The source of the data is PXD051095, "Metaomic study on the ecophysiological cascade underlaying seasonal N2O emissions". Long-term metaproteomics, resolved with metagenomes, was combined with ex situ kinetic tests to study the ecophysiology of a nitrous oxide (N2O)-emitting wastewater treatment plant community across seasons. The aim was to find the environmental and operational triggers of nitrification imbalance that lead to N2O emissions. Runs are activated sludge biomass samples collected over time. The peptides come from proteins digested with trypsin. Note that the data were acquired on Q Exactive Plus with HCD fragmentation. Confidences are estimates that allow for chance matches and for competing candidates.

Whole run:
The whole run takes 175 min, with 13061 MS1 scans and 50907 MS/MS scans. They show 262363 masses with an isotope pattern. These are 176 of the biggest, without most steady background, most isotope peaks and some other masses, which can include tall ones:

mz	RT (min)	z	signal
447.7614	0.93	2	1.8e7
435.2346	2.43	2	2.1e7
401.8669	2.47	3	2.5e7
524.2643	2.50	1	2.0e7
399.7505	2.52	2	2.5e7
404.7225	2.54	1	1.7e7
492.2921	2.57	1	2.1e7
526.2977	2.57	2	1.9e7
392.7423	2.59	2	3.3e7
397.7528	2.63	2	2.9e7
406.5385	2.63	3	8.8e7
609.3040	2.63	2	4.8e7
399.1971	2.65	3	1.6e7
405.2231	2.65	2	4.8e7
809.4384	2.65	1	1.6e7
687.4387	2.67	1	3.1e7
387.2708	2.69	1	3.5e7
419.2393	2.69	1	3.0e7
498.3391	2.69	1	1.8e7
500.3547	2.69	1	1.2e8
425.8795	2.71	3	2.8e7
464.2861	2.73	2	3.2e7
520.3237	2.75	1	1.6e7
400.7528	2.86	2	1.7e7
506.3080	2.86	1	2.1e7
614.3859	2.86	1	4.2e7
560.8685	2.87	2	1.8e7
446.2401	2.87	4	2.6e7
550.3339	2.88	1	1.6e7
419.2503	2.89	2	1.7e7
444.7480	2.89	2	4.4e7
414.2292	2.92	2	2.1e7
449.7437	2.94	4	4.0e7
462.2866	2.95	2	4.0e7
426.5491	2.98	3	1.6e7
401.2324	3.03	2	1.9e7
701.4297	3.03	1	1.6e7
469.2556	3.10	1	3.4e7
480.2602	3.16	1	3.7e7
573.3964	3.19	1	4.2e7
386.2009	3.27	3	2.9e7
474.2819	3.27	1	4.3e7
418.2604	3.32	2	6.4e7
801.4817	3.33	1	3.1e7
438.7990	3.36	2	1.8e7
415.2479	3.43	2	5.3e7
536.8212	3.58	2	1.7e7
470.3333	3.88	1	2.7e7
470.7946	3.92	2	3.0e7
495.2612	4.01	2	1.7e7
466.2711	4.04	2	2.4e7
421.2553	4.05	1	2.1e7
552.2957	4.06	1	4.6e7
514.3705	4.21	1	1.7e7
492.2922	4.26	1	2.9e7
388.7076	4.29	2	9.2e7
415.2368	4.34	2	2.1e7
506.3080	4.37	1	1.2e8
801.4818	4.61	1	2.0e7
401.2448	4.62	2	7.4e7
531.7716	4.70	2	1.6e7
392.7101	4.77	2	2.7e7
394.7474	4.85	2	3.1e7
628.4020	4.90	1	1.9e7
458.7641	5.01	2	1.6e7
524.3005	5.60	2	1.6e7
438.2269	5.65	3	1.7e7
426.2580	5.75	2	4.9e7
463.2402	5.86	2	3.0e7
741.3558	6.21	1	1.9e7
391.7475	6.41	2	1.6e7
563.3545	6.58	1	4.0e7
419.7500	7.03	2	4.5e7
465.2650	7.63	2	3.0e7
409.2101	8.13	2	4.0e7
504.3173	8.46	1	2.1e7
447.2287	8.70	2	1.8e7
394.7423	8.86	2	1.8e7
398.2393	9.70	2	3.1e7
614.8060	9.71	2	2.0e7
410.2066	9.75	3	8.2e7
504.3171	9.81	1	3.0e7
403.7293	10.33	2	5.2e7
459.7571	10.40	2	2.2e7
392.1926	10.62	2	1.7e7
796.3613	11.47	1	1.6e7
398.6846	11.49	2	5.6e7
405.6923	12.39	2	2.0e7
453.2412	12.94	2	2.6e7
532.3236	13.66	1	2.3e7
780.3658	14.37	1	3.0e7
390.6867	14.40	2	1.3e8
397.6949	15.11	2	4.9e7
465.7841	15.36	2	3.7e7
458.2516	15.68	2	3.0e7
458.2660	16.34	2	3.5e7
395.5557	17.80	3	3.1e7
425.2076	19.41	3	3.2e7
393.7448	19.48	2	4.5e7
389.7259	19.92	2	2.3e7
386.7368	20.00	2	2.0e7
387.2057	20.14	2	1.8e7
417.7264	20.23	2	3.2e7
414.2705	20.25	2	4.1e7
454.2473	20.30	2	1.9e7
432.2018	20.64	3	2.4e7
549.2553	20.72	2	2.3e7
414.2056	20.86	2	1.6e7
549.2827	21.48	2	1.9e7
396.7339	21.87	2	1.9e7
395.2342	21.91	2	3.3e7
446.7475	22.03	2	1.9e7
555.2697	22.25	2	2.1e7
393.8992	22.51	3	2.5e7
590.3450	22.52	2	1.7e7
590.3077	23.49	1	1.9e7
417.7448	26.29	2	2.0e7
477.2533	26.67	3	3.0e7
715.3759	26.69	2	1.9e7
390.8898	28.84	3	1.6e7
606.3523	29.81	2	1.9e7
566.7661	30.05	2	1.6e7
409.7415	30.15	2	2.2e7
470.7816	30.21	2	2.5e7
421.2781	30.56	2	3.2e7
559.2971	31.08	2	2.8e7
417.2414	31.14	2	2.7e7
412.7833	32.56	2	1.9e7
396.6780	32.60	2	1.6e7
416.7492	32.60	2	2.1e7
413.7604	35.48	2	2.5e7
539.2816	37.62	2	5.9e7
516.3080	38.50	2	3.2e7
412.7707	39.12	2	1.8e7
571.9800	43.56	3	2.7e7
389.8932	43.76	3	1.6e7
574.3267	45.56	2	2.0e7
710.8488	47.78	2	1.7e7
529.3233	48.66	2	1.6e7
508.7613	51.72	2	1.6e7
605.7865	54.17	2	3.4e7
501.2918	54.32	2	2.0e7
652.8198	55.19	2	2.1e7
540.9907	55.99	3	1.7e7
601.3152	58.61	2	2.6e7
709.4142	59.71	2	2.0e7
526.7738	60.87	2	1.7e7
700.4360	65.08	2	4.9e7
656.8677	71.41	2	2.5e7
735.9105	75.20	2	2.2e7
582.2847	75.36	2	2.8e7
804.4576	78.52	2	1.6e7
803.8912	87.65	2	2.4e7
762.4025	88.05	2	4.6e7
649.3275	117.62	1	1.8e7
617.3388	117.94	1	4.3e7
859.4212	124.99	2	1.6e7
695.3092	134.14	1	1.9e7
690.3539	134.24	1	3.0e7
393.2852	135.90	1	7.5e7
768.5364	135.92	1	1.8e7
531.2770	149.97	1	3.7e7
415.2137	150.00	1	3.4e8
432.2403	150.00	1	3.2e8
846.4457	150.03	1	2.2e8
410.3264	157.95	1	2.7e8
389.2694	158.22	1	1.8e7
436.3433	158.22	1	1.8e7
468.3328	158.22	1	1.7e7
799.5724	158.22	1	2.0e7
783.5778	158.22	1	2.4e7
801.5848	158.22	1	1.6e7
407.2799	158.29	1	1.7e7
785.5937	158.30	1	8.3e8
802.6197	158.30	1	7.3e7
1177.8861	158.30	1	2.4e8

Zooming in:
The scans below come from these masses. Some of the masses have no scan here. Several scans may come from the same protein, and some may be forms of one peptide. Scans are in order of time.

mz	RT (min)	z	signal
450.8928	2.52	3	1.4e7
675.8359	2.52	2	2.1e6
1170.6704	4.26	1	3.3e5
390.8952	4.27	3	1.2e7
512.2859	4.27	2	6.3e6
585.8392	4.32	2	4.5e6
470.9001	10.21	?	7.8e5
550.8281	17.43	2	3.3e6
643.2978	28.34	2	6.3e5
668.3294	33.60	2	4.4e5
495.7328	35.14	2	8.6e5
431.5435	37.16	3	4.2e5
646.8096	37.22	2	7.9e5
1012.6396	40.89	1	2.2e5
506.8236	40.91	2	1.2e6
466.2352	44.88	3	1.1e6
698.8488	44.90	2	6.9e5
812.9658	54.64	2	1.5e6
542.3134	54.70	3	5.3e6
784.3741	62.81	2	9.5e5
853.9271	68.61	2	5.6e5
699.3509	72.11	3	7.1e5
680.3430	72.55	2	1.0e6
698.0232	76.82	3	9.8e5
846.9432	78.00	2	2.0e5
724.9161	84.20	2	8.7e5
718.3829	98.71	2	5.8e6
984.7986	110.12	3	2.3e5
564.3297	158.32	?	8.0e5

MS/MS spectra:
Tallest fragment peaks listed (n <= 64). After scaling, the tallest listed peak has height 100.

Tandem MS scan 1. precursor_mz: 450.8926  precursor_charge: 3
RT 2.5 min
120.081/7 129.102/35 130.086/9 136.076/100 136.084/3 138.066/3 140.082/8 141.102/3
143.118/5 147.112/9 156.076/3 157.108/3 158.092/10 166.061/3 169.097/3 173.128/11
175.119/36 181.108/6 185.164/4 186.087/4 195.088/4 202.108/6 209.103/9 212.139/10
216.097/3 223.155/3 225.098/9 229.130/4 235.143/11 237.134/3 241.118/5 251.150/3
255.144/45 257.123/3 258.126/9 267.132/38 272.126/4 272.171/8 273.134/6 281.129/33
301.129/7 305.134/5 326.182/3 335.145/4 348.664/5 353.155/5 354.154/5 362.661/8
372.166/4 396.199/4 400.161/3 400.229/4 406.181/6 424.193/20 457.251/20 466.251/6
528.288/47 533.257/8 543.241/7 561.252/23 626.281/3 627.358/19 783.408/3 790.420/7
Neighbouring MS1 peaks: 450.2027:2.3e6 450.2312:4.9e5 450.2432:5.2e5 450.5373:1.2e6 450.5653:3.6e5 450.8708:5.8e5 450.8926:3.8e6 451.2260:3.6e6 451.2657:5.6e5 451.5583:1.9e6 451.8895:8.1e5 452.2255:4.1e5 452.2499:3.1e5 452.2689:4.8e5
Ion assignments:
175.119: y1+
272.171: y2+
400.229: y4+
457.251: y5+
229.130: y5++
528.288: y6+
627.358: y7+
790.420: y8+
225.098: b2+
353.155: b3+
424.193: b4+
561.252: b5+
281.129: b5++
362.661: b6++
157.108: y1-H2O+
158.092: y1-NH3+
255.144: y2-NH3+
326.182: y3-NH3+
335.145: b3-H2O+
406.181: b4-H2O+
543.241: b5-H2O+
272.126: b5-H2O++
396.199: a4+
533.257: a5+
141.102: int. AP-CO
169.097: int. AP
181.108: int. AH-CO
186.087: int. AGG
209.103: int. AH
216.097: int. SQ
257.123: int. AGGA
273.134: int. HY-CO
301.129: int. HY
372.166: int. AHY
136.076: imm. Y
Call: HSQAHYVAGGAPR
How sure: 99%
Alternatives: none

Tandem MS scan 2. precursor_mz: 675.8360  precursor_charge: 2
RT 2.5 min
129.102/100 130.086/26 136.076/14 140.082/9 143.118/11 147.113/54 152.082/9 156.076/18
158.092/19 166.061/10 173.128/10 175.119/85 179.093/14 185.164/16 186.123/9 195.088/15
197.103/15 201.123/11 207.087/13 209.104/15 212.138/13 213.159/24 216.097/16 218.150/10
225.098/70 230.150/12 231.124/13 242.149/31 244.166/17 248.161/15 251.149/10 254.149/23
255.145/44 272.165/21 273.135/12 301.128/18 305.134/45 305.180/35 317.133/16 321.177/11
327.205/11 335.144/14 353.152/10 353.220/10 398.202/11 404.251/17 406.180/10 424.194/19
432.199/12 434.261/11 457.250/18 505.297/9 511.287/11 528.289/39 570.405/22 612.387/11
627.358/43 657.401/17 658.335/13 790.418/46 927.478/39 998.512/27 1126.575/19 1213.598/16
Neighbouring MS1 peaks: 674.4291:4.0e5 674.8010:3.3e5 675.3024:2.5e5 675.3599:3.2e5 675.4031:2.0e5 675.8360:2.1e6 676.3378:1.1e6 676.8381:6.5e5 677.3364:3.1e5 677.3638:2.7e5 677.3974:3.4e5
The same neutral mass as scan 1, in a different charge state and at about the same time. Shared peaks include scan 1's b2+, b3+, b4+, y1+, y5+, y6+, y7+ and y8+.
Ion assignments:
175.119: y1+
457.250: y5+
528.289: y6+
627.358: y7+
790.418: y8+
927.478: y9+
998.512: y10+
1126.575: y11+
1213.598: y12+
225.098: b2+
353.152: b3+
424.194: b4+
158.092: y1-NH3+
255.145: y2-NH3+
207.087: b2-H2O+
335.144: b3-H2O+
406.180: b4-H2O+
197.103: a2+
209.104: int. AH
216.097: int. SQ
273.135: int. HY-CO
301.128: int. HY
136.076: imm. Y
Call: HSQAHYVAGGAPR
How sure: 99%
Alternatives: none

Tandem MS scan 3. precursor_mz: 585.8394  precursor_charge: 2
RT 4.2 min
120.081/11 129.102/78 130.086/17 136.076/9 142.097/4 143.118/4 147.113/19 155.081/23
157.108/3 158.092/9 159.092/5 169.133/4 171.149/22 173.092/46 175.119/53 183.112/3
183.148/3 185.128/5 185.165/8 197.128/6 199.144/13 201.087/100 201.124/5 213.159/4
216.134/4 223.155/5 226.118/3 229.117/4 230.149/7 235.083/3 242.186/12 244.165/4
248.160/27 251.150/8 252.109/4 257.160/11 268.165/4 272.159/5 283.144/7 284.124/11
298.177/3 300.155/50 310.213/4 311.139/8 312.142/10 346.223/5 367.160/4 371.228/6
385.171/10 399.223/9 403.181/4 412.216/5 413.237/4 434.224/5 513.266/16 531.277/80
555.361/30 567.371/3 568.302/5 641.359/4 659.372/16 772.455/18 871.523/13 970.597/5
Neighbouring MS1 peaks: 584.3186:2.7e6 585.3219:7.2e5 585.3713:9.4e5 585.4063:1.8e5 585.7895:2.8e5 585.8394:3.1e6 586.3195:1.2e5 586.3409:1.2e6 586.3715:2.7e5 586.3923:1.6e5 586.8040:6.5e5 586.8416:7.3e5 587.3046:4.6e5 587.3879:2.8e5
Ion assignments:
147.113: y1+
248.160: y2+
434.224: y4+
531.277: y5+
659.372: y6+
772.455: y7+
871.523: y8+
970.597: y9+
201.087: b2+
300.155: b3+
399.223: b4+
129.102: y1-H2O+
130.086: y1-NH3+
230.149: y2-H2O+
513.266: y5-H2O+
641.359: y6-H2O+
173.092: a2+
272.159: a3+
371.228: a4+
155.081: int. PG
171.149: int. VV-CO
185.165: int. VL-CO
199.144: int. VV
201.124: int. EV-CO
213.159: int. VL
229.117: int. EV
242.186: int. LK
284.124: int. PGE
385.171: int. PGET
412.216: int. KPGE
Call: AEVVLKPGETK
How sure: 99%
Alternatives: none

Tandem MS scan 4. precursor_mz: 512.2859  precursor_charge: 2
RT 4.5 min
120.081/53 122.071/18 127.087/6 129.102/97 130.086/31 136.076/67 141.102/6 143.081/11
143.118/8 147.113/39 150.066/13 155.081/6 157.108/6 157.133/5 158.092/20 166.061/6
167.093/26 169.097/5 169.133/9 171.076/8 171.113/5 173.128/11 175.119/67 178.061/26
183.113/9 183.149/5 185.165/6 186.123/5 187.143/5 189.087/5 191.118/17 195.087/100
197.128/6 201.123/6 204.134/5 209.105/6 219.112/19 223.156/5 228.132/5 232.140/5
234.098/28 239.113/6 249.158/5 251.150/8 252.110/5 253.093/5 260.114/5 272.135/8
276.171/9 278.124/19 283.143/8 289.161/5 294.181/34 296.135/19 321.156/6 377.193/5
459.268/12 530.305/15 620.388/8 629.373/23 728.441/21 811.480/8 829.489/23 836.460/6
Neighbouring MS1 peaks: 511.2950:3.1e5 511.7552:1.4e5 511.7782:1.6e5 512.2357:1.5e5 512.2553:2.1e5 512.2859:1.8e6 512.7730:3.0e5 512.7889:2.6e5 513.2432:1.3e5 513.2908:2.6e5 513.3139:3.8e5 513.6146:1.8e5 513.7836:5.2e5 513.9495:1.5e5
Ion assignments:
175.119: y1+
232.140: y2+
289.161: y3+
459.268: y5+
530.305: y6+
629.373: y7+
728.441: y8+
829.489: y9+
195.087: b2+
296.135: b3+
157.108: y1-H2O+
158.092: y1-NH3+
272.135: y3-NH3+
811.480: y9-H2O+
278.124: b3-H2O+
377.193: b4-H2O+
167.093: a2+
228.132: int. VAG
Call: GHTVVAGLGGR
How sure: 99%
Alternatives: none

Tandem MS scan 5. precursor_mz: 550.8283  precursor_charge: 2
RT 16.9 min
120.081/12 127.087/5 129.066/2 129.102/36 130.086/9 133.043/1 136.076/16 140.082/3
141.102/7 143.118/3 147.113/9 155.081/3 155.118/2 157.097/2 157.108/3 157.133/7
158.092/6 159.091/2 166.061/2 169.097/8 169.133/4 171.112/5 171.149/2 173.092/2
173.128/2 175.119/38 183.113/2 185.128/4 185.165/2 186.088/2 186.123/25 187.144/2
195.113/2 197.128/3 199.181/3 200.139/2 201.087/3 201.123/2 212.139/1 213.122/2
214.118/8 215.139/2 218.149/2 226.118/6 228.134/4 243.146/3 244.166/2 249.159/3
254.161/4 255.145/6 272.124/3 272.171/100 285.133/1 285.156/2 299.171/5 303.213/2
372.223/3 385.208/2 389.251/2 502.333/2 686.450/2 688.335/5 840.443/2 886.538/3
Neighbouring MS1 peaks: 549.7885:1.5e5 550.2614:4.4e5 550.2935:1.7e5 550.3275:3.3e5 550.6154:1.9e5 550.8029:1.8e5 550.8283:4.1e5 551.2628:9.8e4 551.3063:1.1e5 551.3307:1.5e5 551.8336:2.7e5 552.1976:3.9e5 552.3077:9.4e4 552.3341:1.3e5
Ion assignments:
147.113: y1+
389.251: y3+
502.333: y4+
686.450: y6+
886.538: y8+
214.118: b2+
285.156: b3+
129.102: y1-H2O+
130.086: y1-NH3+
372.223: y3-NH3+
186.123: a2+
Call: NVAEAIINKK selected as M+1
How sure: 75%
Alternatives: none

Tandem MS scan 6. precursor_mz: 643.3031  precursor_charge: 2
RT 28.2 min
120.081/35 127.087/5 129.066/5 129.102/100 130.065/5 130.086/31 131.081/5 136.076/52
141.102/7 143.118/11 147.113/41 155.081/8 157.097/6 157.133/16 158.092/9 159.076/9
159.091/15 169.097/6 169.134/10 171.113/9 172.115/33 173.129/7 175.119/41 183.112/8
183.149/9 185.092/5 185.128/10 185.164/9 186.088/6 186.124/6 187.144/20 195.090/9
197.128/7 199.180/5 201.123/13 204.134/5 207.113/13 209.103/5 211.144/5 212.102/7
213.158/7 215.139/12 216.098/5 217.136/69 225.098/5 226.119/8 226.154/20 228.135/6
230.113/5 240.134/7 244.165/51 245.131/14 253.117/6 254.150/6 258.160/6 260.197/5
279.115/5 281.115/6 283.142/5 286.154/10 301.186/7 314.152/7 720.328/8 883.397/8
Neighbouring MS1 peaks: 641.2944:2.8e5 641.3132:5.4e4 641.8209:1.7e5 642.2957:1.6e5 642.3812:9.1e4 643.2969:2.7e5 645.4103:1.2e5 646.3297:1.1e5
Ion assignments:
147.113: y1+
244.165: y2+
720.328: y7+
883.397: y8+
245.131: b2+
129.102: y1-H2O+
130.086: y1-NH3+
226.154: y2-H2O+
314.152: b3-H2O+
217.136: a2+
136.076: imm. Y
Call: MLSAYGSC[Carbamidomethyl]TAPK
How sure: 70%
Alternatives: none

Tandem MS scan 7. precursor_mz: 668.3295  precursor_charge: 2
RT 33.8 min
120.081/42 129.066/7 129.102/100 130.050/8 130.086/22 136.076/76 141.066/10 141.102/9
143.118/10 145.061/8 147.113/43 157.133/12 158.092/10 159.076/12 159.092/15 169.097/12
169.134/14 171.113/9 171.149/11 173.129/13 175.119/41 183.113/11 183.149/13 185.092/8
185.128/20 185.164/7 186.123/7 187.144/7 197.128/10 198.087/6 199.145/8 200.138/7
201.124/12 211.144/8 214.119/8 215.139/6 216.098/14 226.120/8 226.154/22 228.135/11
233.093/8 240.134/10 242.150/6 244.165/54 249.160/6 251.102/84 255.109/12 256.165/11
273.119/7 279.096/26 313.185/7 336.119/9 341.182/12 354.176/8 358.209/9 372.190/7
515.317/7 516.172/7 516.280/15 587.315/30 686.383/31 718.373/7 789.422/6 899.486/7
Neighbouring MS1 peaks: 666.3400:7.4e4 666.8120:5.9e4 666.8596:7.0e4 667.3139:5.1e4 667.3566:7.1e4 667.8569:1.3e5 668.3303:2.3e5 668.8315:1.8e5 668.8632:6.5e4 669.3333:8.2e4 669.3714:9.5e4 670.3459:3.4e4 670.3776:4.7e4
Ion assignments:
147.113: y1+
244.165: y2+
358.209: y3+
516.280: y5+
587.315: y6+
686.383: y7+
899.486: y9+
279.096: b2+
336.119: b3+
129.102: y1-H2O+
130.086: y1-NH3+
226.154: y2-H2O+
341.182: y3-NH3+
251.102: a2+
228.135: int. VAG
255.109: int. GTN-H2O
273.119: int. GTN
313.185: int. NVV
372.190: int. GTNV
136.076: imm. Y
Call: DYGTNVVAGTNPK
How sure: 99%
Alternatives: none

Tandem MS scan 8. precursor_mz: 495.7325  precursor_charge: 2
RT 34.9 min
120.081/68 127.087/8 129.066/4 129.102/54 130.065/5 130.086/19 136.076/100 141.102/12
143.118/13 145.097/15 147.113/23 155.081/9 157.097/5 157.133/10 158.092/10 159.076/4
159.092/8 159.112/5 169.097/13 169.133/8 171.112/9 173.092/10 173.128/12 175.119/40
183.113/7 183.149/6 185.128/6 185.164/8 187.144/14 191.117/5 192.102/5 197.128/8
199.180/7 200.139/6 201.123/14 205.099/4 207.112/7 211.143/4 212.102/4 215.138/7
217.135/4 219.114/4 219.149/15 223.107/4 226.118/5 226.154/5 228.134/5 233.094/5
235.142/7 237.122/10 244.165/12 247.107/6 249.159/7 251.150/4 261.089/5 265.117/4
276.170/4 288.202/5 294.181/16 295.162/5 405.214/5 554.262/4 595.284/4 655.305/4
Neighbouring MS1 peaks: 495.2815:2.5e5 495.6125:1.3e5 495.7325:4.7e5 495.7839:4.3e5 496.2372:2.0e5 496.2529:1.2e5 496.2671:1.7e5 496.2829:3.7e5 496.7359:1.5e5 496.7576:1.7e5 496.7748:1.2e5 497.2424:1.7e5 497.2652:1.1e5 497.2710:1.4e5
Ion assignments:
147.113: y1+
294.181: y2+
554.262: y4+
655.305: y5+
173.092: b2+
129.102: y1-H2O+
130.086: y1-NH3+
276.170: y2-H2O+
405.214: y3-H2O+
155.081: b2-H2O+
145.097: a2+
120.081: imm. F
136.076: imm. Y
Call: ATYTMEFK
How sure: 80%
Alternatives: none

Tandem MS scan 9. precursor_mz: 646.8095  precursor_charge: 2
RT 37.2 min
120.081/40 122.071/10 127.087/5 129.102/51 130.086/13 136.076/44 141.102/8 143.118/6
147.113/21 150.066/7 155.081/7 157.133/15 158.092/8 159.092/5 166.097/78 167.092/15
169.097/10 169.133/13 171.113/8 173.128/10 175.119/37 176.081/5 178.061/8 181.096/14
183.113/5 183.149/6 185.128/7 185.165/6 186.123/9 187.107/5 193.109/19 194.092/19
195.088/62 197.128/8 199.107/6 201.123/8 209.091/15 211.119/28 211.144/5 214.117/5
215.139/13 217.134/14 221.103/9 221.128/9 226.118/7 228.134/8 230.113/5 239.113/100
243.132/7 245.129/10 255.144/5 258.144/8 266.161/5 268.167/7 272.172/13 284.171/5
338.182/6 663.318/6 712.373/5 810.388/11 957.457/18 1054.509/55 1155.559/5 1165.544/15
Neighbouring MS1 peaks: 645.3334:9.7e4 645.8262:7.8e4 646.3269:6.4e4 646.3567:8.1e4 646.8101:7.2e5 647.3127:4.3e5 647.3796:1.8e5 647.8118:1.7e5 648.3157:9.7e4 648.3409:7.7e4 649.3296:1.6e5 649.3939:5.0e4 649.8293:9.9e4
Ion assignments:
272.172: y2+
663.318: y5+
810.388: y6+
957.457: y7+
1054.509: y8+
1155.559: y9+
239.113: b2+
255.144: y2-NH3+
221.103: b2-H2O+
211.119: a2+
120.081: imm. F
136.076: imm. Y
Call: HTPFFNNYRP
How sure: 99%
Alternatives: none

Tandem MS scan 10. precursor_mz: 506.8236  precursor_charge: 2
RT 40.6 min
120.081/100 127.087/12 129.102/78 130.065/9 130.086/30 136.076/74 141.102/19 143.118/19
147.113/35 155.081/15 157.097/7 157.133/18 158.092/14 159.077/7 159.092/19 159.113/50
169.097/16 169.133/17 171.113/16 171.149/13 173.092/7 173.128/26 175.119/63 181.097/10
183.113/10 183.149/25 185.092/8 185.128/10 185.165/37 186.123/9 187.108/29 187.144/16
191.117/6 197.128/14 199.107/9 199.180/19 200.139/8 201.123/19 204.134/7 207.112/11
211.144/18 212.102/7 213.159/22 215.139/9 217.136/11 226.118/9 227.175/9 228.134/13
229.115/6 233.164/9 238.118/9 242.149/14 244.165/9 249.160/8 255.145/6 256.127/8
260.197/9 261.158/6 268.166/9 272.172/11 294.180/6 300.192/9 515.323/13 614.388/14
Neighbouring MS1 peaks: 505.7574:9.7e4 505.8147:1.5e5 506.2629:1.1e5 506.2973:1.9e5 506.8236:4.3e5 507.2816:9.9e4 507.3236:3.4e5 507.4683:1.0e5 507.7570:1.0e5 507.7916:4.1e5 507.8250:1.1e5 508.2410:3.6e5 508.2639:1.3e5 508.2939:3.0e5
Ion assignments:
147.113: y1+
260.197: y2+
515.323: y5+
614.388: y6+
187.108: b2+
300.192: b3+
129.102: y1-H2O+
130.086: y1-NH3+
249.160: y5-H2O++
169.097: b2-H2O+
159.113: a2+
Call: SVIVVGPTLK
How sure: 99%
Alternatives: none

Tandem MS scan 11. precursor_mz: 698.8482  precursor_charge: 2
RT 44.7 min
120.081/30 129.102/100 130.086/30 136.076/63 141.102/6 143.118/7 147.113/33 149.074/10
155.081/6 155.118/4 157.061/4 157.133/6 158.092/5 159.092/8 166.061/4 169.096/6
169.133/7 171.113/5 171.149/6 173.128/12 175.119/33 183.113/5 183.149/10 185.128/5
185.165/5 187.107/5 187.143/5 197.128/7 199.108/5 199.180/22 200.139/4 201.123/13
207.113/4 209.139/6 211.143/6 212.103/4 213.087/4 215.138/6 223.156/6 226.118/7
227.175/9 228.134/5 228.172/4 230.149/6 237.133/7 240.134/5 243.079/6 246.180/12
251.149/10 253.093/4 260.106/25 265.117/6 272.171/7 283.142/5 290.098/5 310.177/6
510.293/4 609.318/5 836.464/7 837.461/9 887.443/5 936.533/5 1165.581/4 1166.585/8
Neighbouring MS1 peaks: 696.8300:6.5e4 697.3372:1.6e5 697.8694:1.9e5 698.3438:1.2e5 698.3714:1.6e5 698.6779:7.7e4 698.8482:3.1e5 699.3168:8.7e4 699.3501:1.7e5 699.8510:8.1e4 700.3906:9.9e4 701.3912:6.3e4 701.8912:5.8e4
Ion assignments:
147.113: y1+
246.180: y2+
510.293: y4+
887.443: y7+
260.106: b2+
609.318: b5+
129.102: y1-H2O+
130.086: y1-NH3+
228.172: y2-H2O+
243.079: b2-NH3+
136.076: imm. Y
Call: MQIHVYDTYVK
How sure: 99%
Alternatives: none

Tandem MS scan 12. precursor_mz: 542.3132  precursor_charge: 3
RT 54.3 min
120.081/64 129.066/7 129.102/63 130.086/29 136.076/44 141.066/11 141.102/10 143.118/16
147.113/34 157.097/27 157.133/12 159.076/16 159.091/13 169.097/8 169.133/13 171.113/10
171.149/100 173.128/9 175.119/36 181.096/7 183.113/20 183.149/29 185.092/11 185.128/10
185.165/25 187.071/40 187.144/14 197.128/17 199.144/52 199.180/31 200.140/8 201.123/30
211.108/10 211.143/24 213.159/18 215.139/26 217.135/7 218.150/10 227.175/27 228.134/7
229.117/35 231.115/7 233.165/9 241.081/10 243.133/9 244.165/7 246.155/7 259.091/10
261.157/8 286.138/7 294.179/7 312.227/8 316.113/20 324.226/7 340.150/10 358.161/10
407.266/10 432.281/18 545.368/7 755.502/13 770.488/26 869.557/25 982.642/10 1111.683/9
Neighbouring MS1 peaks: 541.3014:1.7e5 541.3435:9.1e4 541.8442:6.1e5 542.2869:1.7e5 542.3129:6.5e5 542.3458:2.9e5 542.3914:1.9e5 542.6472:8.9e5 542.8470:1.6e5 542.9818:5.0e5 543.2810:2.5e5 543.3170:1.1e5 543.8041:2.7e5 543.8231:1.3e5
Ion assignments:
147.113: y1+
770.488: y7+
869.557: y8+
982.642: y9+
1111.683: y10+
157.097: b2+
286.138: b3+
130.086: y1-NH3+
129.102: a2+
Call: VGEEVEIVGIRPTVK
How sure: 99%
Alternatives: none

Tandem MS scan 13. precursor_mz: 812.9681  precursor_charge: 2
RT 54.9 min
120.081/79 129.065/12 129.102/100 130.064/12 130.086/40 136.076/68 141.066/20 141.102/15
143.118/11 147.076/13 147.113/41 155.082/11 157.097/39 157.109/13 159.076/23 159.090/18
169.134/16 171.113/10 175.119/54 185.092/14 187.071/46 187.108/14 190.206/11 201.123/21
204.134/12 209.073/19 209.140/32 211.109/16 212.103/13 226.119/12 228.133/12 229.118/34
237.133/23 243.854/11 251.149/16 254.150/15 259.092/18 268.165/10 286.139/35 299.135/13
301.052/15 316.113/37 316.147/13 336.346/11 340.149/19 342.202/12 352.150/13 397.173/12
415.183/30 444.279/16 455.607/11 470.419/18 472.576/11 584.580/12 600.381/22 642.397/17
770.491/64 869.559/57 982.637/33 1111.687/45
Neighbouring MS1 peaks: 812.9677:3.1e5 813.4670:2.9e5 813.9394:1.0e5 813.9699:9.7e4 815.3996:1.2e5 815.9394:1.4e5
The same neutral mass as scan 12, in a different charge state. The peaks in common include that scan's b2+, b3+, y1+, y7+, y8+, y9+ and y10+.
Ion assignments:
147.113: y1+
444.279: y4+
600.381: y5+
770.491: y7+
869.559: y8+
982.637: y9+
1111.687: y10+
157.097: b2+
286.139: b3+
415.183: b4+
130.086: y1-NH3+
397.173: b4-H2O+
129.102: a2+
316.113: int. GEE
342.202: int. VEI
Call: VGEEVEIVGIRPTVK
How sure: 99%
Alternatives: none

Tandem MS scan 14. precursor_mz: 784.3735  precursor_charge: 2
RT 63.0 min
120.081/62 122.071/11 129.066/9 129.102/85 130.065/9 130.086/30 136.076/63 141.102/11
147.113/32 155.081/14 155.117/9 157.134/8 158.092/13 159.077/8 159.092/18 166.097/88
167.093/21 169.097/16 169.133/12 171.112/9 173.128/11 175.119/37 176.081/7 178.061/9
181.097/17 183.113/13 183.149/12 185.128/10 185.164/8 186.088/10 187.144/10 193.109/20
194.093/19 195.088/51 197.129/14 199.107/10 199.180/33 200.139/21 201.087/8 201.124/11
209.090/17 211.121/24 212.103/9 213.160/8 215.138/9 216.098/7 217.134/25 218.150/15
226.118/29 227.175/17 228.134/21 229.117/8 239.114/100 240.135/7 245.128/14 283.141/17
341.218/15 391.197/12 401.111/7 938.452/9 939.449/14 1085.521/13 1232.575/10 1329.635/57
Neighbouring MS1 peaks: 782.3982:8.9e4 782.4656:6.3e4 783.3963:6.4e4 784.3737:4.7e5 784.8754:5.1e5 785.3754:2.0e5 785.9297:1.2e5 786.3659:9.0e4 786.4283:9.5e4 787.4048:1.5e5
Against scan 9, the neutral mass is about 275.13 Da heavier. Shared peaks include that scan's b2+. Shifted by that mass: scan 9's y5+ to 938.452 (y7+ here), y6+ to 1085.521 (y8+ here), y7+ to 1232.575 (y9+ here), y8+ to 1329.635 (y10+ here).
Ion assignments:
391.197: y3+
938.452: y7+
1085.521: y8+
1232.575: y9+
1329.635: y10+
239.114: b2+
211.121: a2+
120.081: imm. F
136.076: imm. Y
Call: HTPFFNNYRPQF
How sure: 75%
Alternatives: none

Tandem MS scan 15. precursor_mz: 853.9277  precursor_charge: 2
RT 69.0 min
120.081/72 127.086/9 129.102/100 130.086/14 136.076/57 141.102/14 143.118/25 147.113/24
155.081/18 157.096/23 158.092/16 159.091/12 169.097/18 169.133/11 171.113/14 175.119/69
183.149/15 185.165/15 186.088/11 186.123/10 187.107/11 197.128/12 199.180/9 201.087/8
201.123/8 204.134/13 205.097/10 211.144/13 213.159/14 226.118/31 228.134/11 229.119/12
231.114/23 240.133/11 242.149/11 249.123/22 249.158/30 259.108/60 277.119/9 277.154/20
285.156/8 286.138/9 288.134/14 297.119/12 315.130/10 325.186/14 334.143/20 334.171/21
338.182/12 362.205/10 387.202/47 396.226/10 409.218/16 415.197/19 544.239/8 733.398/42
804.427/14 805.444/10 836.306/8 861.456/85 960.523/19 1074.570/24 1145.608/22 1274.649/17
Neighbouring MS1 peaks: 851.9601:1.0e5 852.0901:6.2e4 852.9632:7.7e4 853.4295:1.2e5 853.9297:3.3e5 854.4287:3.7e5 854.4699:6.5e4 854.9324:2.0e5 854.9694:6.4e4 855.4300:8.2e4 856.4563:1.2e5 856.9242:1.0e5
Ion assignments:
175.119: y1+
338.182: y2+
409.218: y3+
733.398: y6+
804.427: y7+
861.456: y8+
960.523: y9+
1074.570: y10+
1145.608: y11+
1274.649: y12+
277.119: b2+
334.143: b3+
158.092: y1-NH3+
259.108: b2-H2O+
415.197: b4-H2O+
544.239: b5-H2O+
249.123: a2+
129.102: int. GV-CO
141.102: int. AP-CO
143.118: int. VA-CO
157.096: int. GV
169.097: int. AP
171.113: int. VA
186.088: int. AN
201.087: int. EA
201.123: int. VE-CO
205.097: int. FG
226.118: int. PQ
228.134: int. QV
229.119: int. VE
285.156: int. ANV
286.138: int. GVE
297.119: int. EAN-H2O
315.130: int. EAN
325.186: int. PQV
396.226: int. APQV
120.081: imm. F
136.076: imm. Y
Call: EFGVEANVGAPQVAYR
How sure: 99%
Alternatives: none

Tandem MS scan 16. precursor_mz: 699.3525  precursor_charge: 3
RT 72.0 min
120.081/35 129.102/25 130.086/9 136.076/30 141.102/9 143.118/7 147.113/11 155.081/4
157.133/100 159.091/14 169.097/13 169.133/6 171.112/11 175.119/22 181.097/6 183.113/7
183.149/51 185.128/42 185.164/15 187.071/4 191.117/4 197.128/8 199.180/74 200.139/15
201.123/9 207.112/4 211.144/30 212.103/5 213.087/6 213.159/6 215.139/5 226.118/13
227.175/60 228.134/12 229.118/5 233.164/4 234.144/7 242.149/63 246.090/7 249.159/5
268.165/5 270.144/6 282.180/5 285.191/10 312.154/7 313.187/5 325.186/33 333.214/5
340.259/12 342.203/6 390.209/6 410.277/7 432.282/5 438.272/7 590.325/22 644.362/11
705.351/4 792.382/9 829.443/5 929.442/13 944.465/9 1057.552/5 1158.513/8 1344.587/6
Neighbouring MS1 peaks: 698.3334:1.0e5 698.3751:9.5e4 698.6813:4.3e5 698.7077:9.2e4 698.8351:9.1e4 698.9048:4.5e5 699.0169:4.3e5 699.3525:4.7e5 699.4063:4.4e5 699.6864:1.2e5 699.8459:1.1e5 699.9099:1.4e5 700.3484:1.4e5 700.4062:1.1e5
Ion assignments:
175.119: y1+
390.209: y3+
590.325: y5+
705.351: y6+
792.382: y7+
929.442: y8+
1158.513: y10+
1344.587: y11+
185.128: b2+
242.149: b3+
313.187: b4+
157.133: a2+
285.191: a4+
226.118: int. GAP
282.180: int. API
325.186: int. PIN
438.272: int. PINI
159.091: imm. W
Call: AIGAPINIWNDHSDSLSQR selected as M+2
How sure: 98%
Alternatives: none

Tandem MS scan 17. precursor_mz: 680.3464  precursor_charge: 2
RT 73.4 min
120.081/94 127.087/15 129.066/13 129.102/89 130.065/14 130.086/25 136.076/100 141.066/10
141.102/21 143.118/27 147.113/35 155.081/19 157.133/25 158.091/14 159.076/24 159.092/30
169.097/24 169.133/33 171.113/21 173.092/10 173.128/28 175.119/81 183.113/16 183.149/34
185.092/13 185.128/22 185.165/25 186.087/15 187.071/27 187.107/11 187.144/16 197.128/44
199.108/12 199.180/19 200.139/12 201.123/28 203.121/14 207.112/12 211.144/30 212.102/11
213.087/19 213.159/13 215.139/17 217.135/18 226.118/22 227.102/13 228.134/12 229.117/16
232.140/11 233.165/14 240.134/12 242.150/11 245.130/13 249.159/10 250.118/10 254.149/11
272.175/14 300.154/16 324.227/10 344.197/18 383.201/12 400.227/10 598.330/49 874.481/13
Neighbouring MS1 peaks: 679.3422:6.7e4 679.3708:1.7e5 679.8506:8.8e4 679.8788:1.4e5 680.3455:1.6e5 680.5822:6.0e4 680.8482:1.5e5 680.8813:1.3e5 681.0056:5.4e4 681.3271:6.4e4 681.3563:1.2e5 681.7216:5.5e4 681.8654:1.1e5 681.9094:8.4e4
Ion assignments:
175.119: y1+
400.227: y3+
598.330: y5+
874.481: y7+
187.071: b2+
300.154: b3+
158.091: y1-NH3+
383.201: y3-NH3+
159.076: a2+
136.076: imm. Y
Call: DALDAYIPTPQR
How sure: 99%
Alternatives: none

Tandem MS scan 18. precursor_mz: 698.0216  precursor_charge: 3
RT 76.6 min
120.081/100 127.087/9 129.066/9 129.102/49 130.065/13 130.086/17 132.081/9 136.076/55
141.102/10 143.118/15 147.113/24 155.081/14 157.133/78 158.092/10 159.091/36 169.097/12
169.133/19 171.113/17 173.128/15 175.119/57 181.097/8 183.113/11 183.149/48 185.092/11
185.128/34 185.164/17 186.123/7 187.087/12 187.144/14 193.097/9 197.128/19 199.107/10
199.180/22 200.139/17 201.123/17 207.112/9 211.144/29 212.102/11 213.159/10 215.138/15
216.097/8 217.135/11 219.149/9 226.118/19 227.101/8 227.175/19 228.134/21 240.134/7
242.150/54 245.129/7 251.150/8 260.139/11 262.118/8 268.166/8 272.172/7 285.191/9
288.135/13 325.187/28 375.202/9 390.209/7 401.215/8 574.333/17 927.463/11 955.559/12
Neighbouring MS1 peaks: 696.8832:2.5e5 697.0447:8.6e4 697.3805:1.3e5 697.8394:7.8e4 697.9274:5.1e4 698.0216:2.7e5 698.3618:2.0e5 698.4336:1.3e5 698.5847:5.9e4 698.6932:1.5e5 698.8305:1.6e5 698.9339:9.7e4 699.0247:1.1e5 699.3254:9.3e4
Ion assignments:
175.119: y1+
390.209: y3+
574.333: y5+
927.463: y8+
185.128: b2+
242.150: b3+
158.092: y1-NH3+
157.133: a2+
226.118: int. GAP
325.187: int. PIN
159.091: imm. W
Call: AIGAPINIWNDHTDALSQR
How sure: 90%
Alternatives: none

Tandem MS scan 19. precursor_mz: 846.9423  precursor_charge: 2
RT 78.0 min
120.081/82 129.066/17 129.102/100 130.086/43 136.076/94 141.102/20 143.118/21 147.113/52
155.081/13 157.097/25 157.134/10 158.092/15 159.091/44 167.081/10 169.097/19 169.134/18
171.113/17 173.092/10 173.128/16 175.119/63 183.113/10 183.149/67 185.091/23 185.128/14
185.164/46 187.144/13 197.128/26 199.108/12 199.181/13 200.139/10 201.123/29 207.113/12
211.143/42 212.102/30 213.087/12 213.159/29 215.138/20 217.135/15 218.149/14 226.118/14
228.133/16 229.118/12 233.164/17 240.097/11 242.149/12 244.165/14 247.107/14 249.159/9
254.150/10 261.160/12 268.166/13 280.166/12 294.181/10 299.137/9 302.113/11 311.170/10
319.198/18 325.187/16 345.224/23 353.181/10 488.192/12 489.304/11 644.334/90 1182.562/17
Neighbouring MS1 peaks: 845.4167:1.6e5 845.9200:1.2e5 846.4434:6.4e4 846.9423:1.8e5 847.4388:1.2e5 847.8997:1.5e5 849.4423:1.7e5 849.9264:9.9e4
Ion assignments:
147.113: y1+
218.149: y2+
319.198: y3+
489.304: y5+
1182.562: y11+
213.159: b2+
129.102: y1-H2O+
130.086: y1-NH3+
200.139: y2-H2O+
201.123: y2-NH3+
185.164: a2+
120.081: imm. F
Call: VLSPLTDESNFGITAK selected as M+1
How sure: 75%
Alternatives: none

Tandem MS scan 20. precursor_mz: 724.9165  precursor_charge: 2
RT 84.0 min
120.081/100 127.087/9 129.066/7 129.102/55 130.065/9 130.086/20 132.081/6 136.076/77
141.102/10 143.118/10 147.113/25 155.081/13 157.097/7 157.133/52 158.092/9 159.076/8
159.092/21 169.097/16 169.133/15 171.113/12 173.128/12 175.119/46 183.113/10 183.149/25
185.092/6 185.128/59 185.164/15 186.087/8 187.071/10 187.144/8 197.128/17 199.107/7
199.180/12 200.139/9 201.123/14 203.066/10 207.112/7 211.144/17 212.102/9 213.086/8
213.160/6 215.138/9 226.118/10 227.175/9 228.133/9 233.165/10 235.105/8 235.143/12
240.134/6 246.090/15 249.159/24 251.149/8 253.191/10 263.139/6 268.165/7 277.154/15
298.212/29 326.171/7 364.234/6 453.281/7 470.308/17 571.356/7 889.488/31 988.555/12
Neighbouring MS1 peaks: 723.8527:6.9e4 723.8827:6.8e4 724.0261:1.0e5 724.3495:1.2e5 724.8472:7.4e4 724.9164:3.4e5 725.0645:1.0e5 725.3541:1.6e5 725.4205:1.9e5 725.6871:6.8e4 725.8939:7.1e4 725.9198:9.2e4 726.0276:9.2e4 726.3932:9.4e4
Ion assignments:
175.119: y1+
470.308: y4+
571.356: y5+
889.488: y8+
988.555: y9+
185.128: b2+
298.212: b3+
158.092: y1-NH3+
453.281: y4-NH3+
157.133: a2+
129.102: int. VG-CO
157.097: int. VG
169.133: int. PV-CO
171.113: int. TP-CO
197.128: int. PV
199.107: int. TP
199.180: int. IL-CO
227.175: int. IL
235.143: int. YV-CO
249.159: int. LY-CO
263.139: int. YV
277.154: int. LY
120.081: imm. F
136.076: imm. Y
Call: AILYVGNFTPVVR
How sure: 99%
Alternatives: none

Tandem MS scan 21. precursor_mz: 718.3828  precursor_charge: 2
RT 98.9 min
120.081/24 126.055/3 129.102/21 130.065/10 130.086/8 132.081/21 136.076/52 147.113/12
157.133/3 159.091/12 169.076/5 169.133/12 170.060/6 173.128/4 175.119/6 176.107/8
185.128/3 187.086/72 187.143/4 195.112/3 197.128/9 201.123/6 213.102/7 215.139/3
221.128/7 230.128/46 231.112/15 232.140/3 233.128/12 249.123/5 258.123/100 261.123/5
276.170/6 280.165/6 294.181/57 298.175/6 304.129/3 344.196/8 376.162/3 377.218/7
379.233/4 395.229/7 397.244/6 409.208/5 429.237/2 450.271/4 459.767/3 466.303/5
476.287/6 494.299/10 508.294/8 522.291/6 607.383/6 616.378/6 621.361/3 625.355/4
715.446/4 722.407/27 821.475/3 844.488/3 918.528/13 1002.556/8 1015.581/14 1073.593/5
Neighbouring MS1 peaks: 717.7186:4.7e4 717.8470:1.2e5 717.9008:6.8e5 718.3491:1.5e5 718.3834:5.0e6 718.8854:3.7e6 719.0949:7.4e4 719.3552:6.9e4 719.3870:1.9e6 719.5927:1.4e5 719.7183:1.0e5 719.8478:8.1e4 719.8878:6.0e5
Ion assignments:
147.113: y1+
294.181: y2+
409.208: y3+
522.291: y4+
621.361: y5+
722.407: y6+
821.475: y7+
918.528: y8+
459.767: y8++
1015.581: y9+
508.294: y9++
258.123: b2+
129.102: y1-H2O+
130.086: y1-NH3+
276.170: y2-H2O+
230.128: a2+
169.133: int. PV-CO
173.128: int. VT-CO
195.112: int. PP
197.128: int. PV
201.123: int. VT
233.128: int. YP-CO
261.123: int. YP
280.165: int. PVT-H2O
298.175: int. PVT
395.229: int. PPVT
397.244: int. PVTV
429.237: int. TVID
494.299: int. PPVTV
607.383: int. PPVTVI
625.355: int. PVTVID
120.081: imm. F
136.076: imm. Y
159.091: imm. W
Call: AWYPPVTVIDFK
How sure: 98%
Alternatives: none

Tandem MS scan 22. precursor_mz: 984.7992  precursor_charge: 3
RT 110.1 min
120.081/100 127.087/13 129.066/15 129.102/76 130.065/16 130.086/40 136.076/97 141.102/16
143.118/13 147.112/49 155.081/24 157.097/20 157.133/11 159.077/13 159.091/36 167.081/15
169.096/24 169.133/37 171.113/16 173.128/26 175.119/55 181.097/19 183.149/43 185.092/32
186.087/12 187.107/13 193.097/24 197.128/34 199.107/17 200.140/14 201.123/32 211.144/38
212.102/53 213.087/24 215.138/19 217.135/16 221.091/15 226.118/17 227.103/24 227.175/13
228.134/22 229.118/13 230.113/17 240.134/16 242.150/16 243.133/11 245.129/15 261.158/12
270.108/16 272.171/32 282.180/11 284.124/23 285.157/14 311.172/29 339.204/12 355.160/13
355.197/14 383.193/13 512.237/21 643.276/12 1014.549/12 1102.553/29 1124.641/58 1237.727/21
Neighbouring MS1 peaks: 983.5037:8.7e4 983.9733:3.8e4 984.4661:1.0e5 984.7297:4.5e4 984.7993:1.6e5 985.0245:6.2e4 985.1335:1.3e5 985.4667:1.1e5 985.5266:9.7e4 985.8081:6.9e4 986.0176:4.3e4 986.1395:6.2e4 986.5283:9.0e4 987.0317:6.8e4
Ion assignments:
147.112: y1+
1102.553: y10+
129.102: y1-H2O+
130.086: y1-NH3+
185.092: b2-H2O+
Call: TTDVTGAISMPEGVEMVMPGDNIQMTVK selected as M+1
How sure: 40%
Alternatives: none

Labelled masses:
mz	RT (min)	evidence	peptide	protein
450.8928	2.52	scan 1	HSQAHYVAGGAPR	frdA
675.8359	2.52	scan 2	HSQAHYVAGGAPR	frdA
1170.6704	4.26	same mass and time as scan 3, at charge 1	AEVVLKPGETK	EfeO-type cupredoxin-like domain-containing protein (A0ABM8QJ67)
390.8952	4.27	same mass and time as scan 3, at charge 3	AEVVLKPGETK	EfeO-type cupredoxin-like domain-containing protein (A0ABM8QJ67)
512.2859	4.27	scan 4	GHTVVAGLGGR	Pyruvate:ferredoxin oxidoreductase, alpha subunit (A0A5S4ENP0)
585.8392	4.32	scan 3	AEVVLKPGETK	EfeO-type cupredoxin-like domain-containing protein (A0ABM8QJ67)
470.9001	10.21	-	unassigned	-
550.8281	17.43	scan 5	NVAEAIINKK selected as M+1 (uncertain)	fusA, if the peptide is right
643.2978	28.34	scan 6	MLSAYGSC[Carbamidomethyl]TAPK (uncertain)	Acetyl-coenzyme A carboxyl transferase alpha chain (A0A5S4EPW9), if the peptide is right
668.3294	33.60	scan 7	DYGTNVVAGTNPK	sucD
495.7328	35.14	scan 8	ATYTMEFK (uncertain)	a variant or close relative of fusA, if the peptide is right
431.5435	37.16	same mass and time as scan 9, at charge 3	HTPFFNNYRP	tuf
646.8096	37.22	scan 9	HTPFFNNYRP	tuf
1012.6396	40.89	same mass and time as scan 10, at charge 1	SVIVVGPTLK	rpoC
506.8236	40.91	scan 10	SVIVVGPTLK	rpoC
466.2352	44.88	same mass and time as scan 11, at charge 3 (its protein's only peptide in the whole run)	MQIHVYDTYVK	DUF2024 domain-containing protein (A0A1H5XWH9) (rests on one peptide)
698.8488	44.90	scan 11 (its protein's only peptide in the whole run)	MQIHVYDTYVK	DUF2024 domain-containing protein (A0A1H5XWH9) (rests on one peptide)
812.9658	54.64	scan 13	VGEEVEIVGIRPTVK	tuf
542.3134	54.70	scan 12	VGEEVEIVGIRPTVK	tuf
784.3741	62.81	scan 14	HTPFFNNYRPQF (uncertain)	tuf, if the peptide is right
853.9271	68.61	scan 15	EFGVEANVGAPQVAYR	fusA
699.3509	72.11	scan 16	AIGAPINIWNDHSDSLSQR selected as M+2	Pyruvate:ferredoxin oxidoreductase, alpha subunit (A0A5S4ENP0)
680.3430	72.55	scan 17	DALDAYIPTPQR	a variant or close relative of tuf
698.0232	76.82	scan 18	AIGAPINIWNDHTDALSQR	a variant or close relative of Pyruvate:ferredoxin oxidoreductase, alpha subunit (A0A5S4ENP0)
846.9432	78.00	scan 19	VLSPLTDESNFGITAK selected as M+1 (uncertain)	rpoC, if the peptide is right
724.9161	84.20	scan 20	AILYVGNFTPVVR	1,4-alpha-glucan branching enzyme GlgB (A0A080M6Q0)
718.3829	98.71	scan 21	AWYPPVTVIDFK	a variant or close relative of EfeO-type cupredoxin-like domain-containing protein (A0ABM8QJ67)
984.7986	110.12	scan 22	TTDVTGAISMPEGVEMVMPGDNIQMTVK selected as M+1 (only a guess)	tuf, if the peptide is right
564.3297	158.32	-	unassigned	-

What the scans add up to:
- Scans 3 and 21: 2 peptides of EfeO-type cupredoxin-like domain-containing protein (NSPZN2_10643, A0ABM8QJ67, Nitrospira defluvii) or of its close relatives.
- Scans 4, 16 and 18: 3 peptides of Pyruvate:ferredoxin oxidoreductase, alpha subunit (ACCUM_3592, A0A5S4ENP0, Candidatus Accumulibacter) or of its close relatives.
- Scans 9, 12, 13 and 17: 3 peptides of Elongation factor Tu (tuf, A0ABX1TV32, Candidatus Accumulibacter) or of its close relatives. Scans 14 and 22 may belong here too.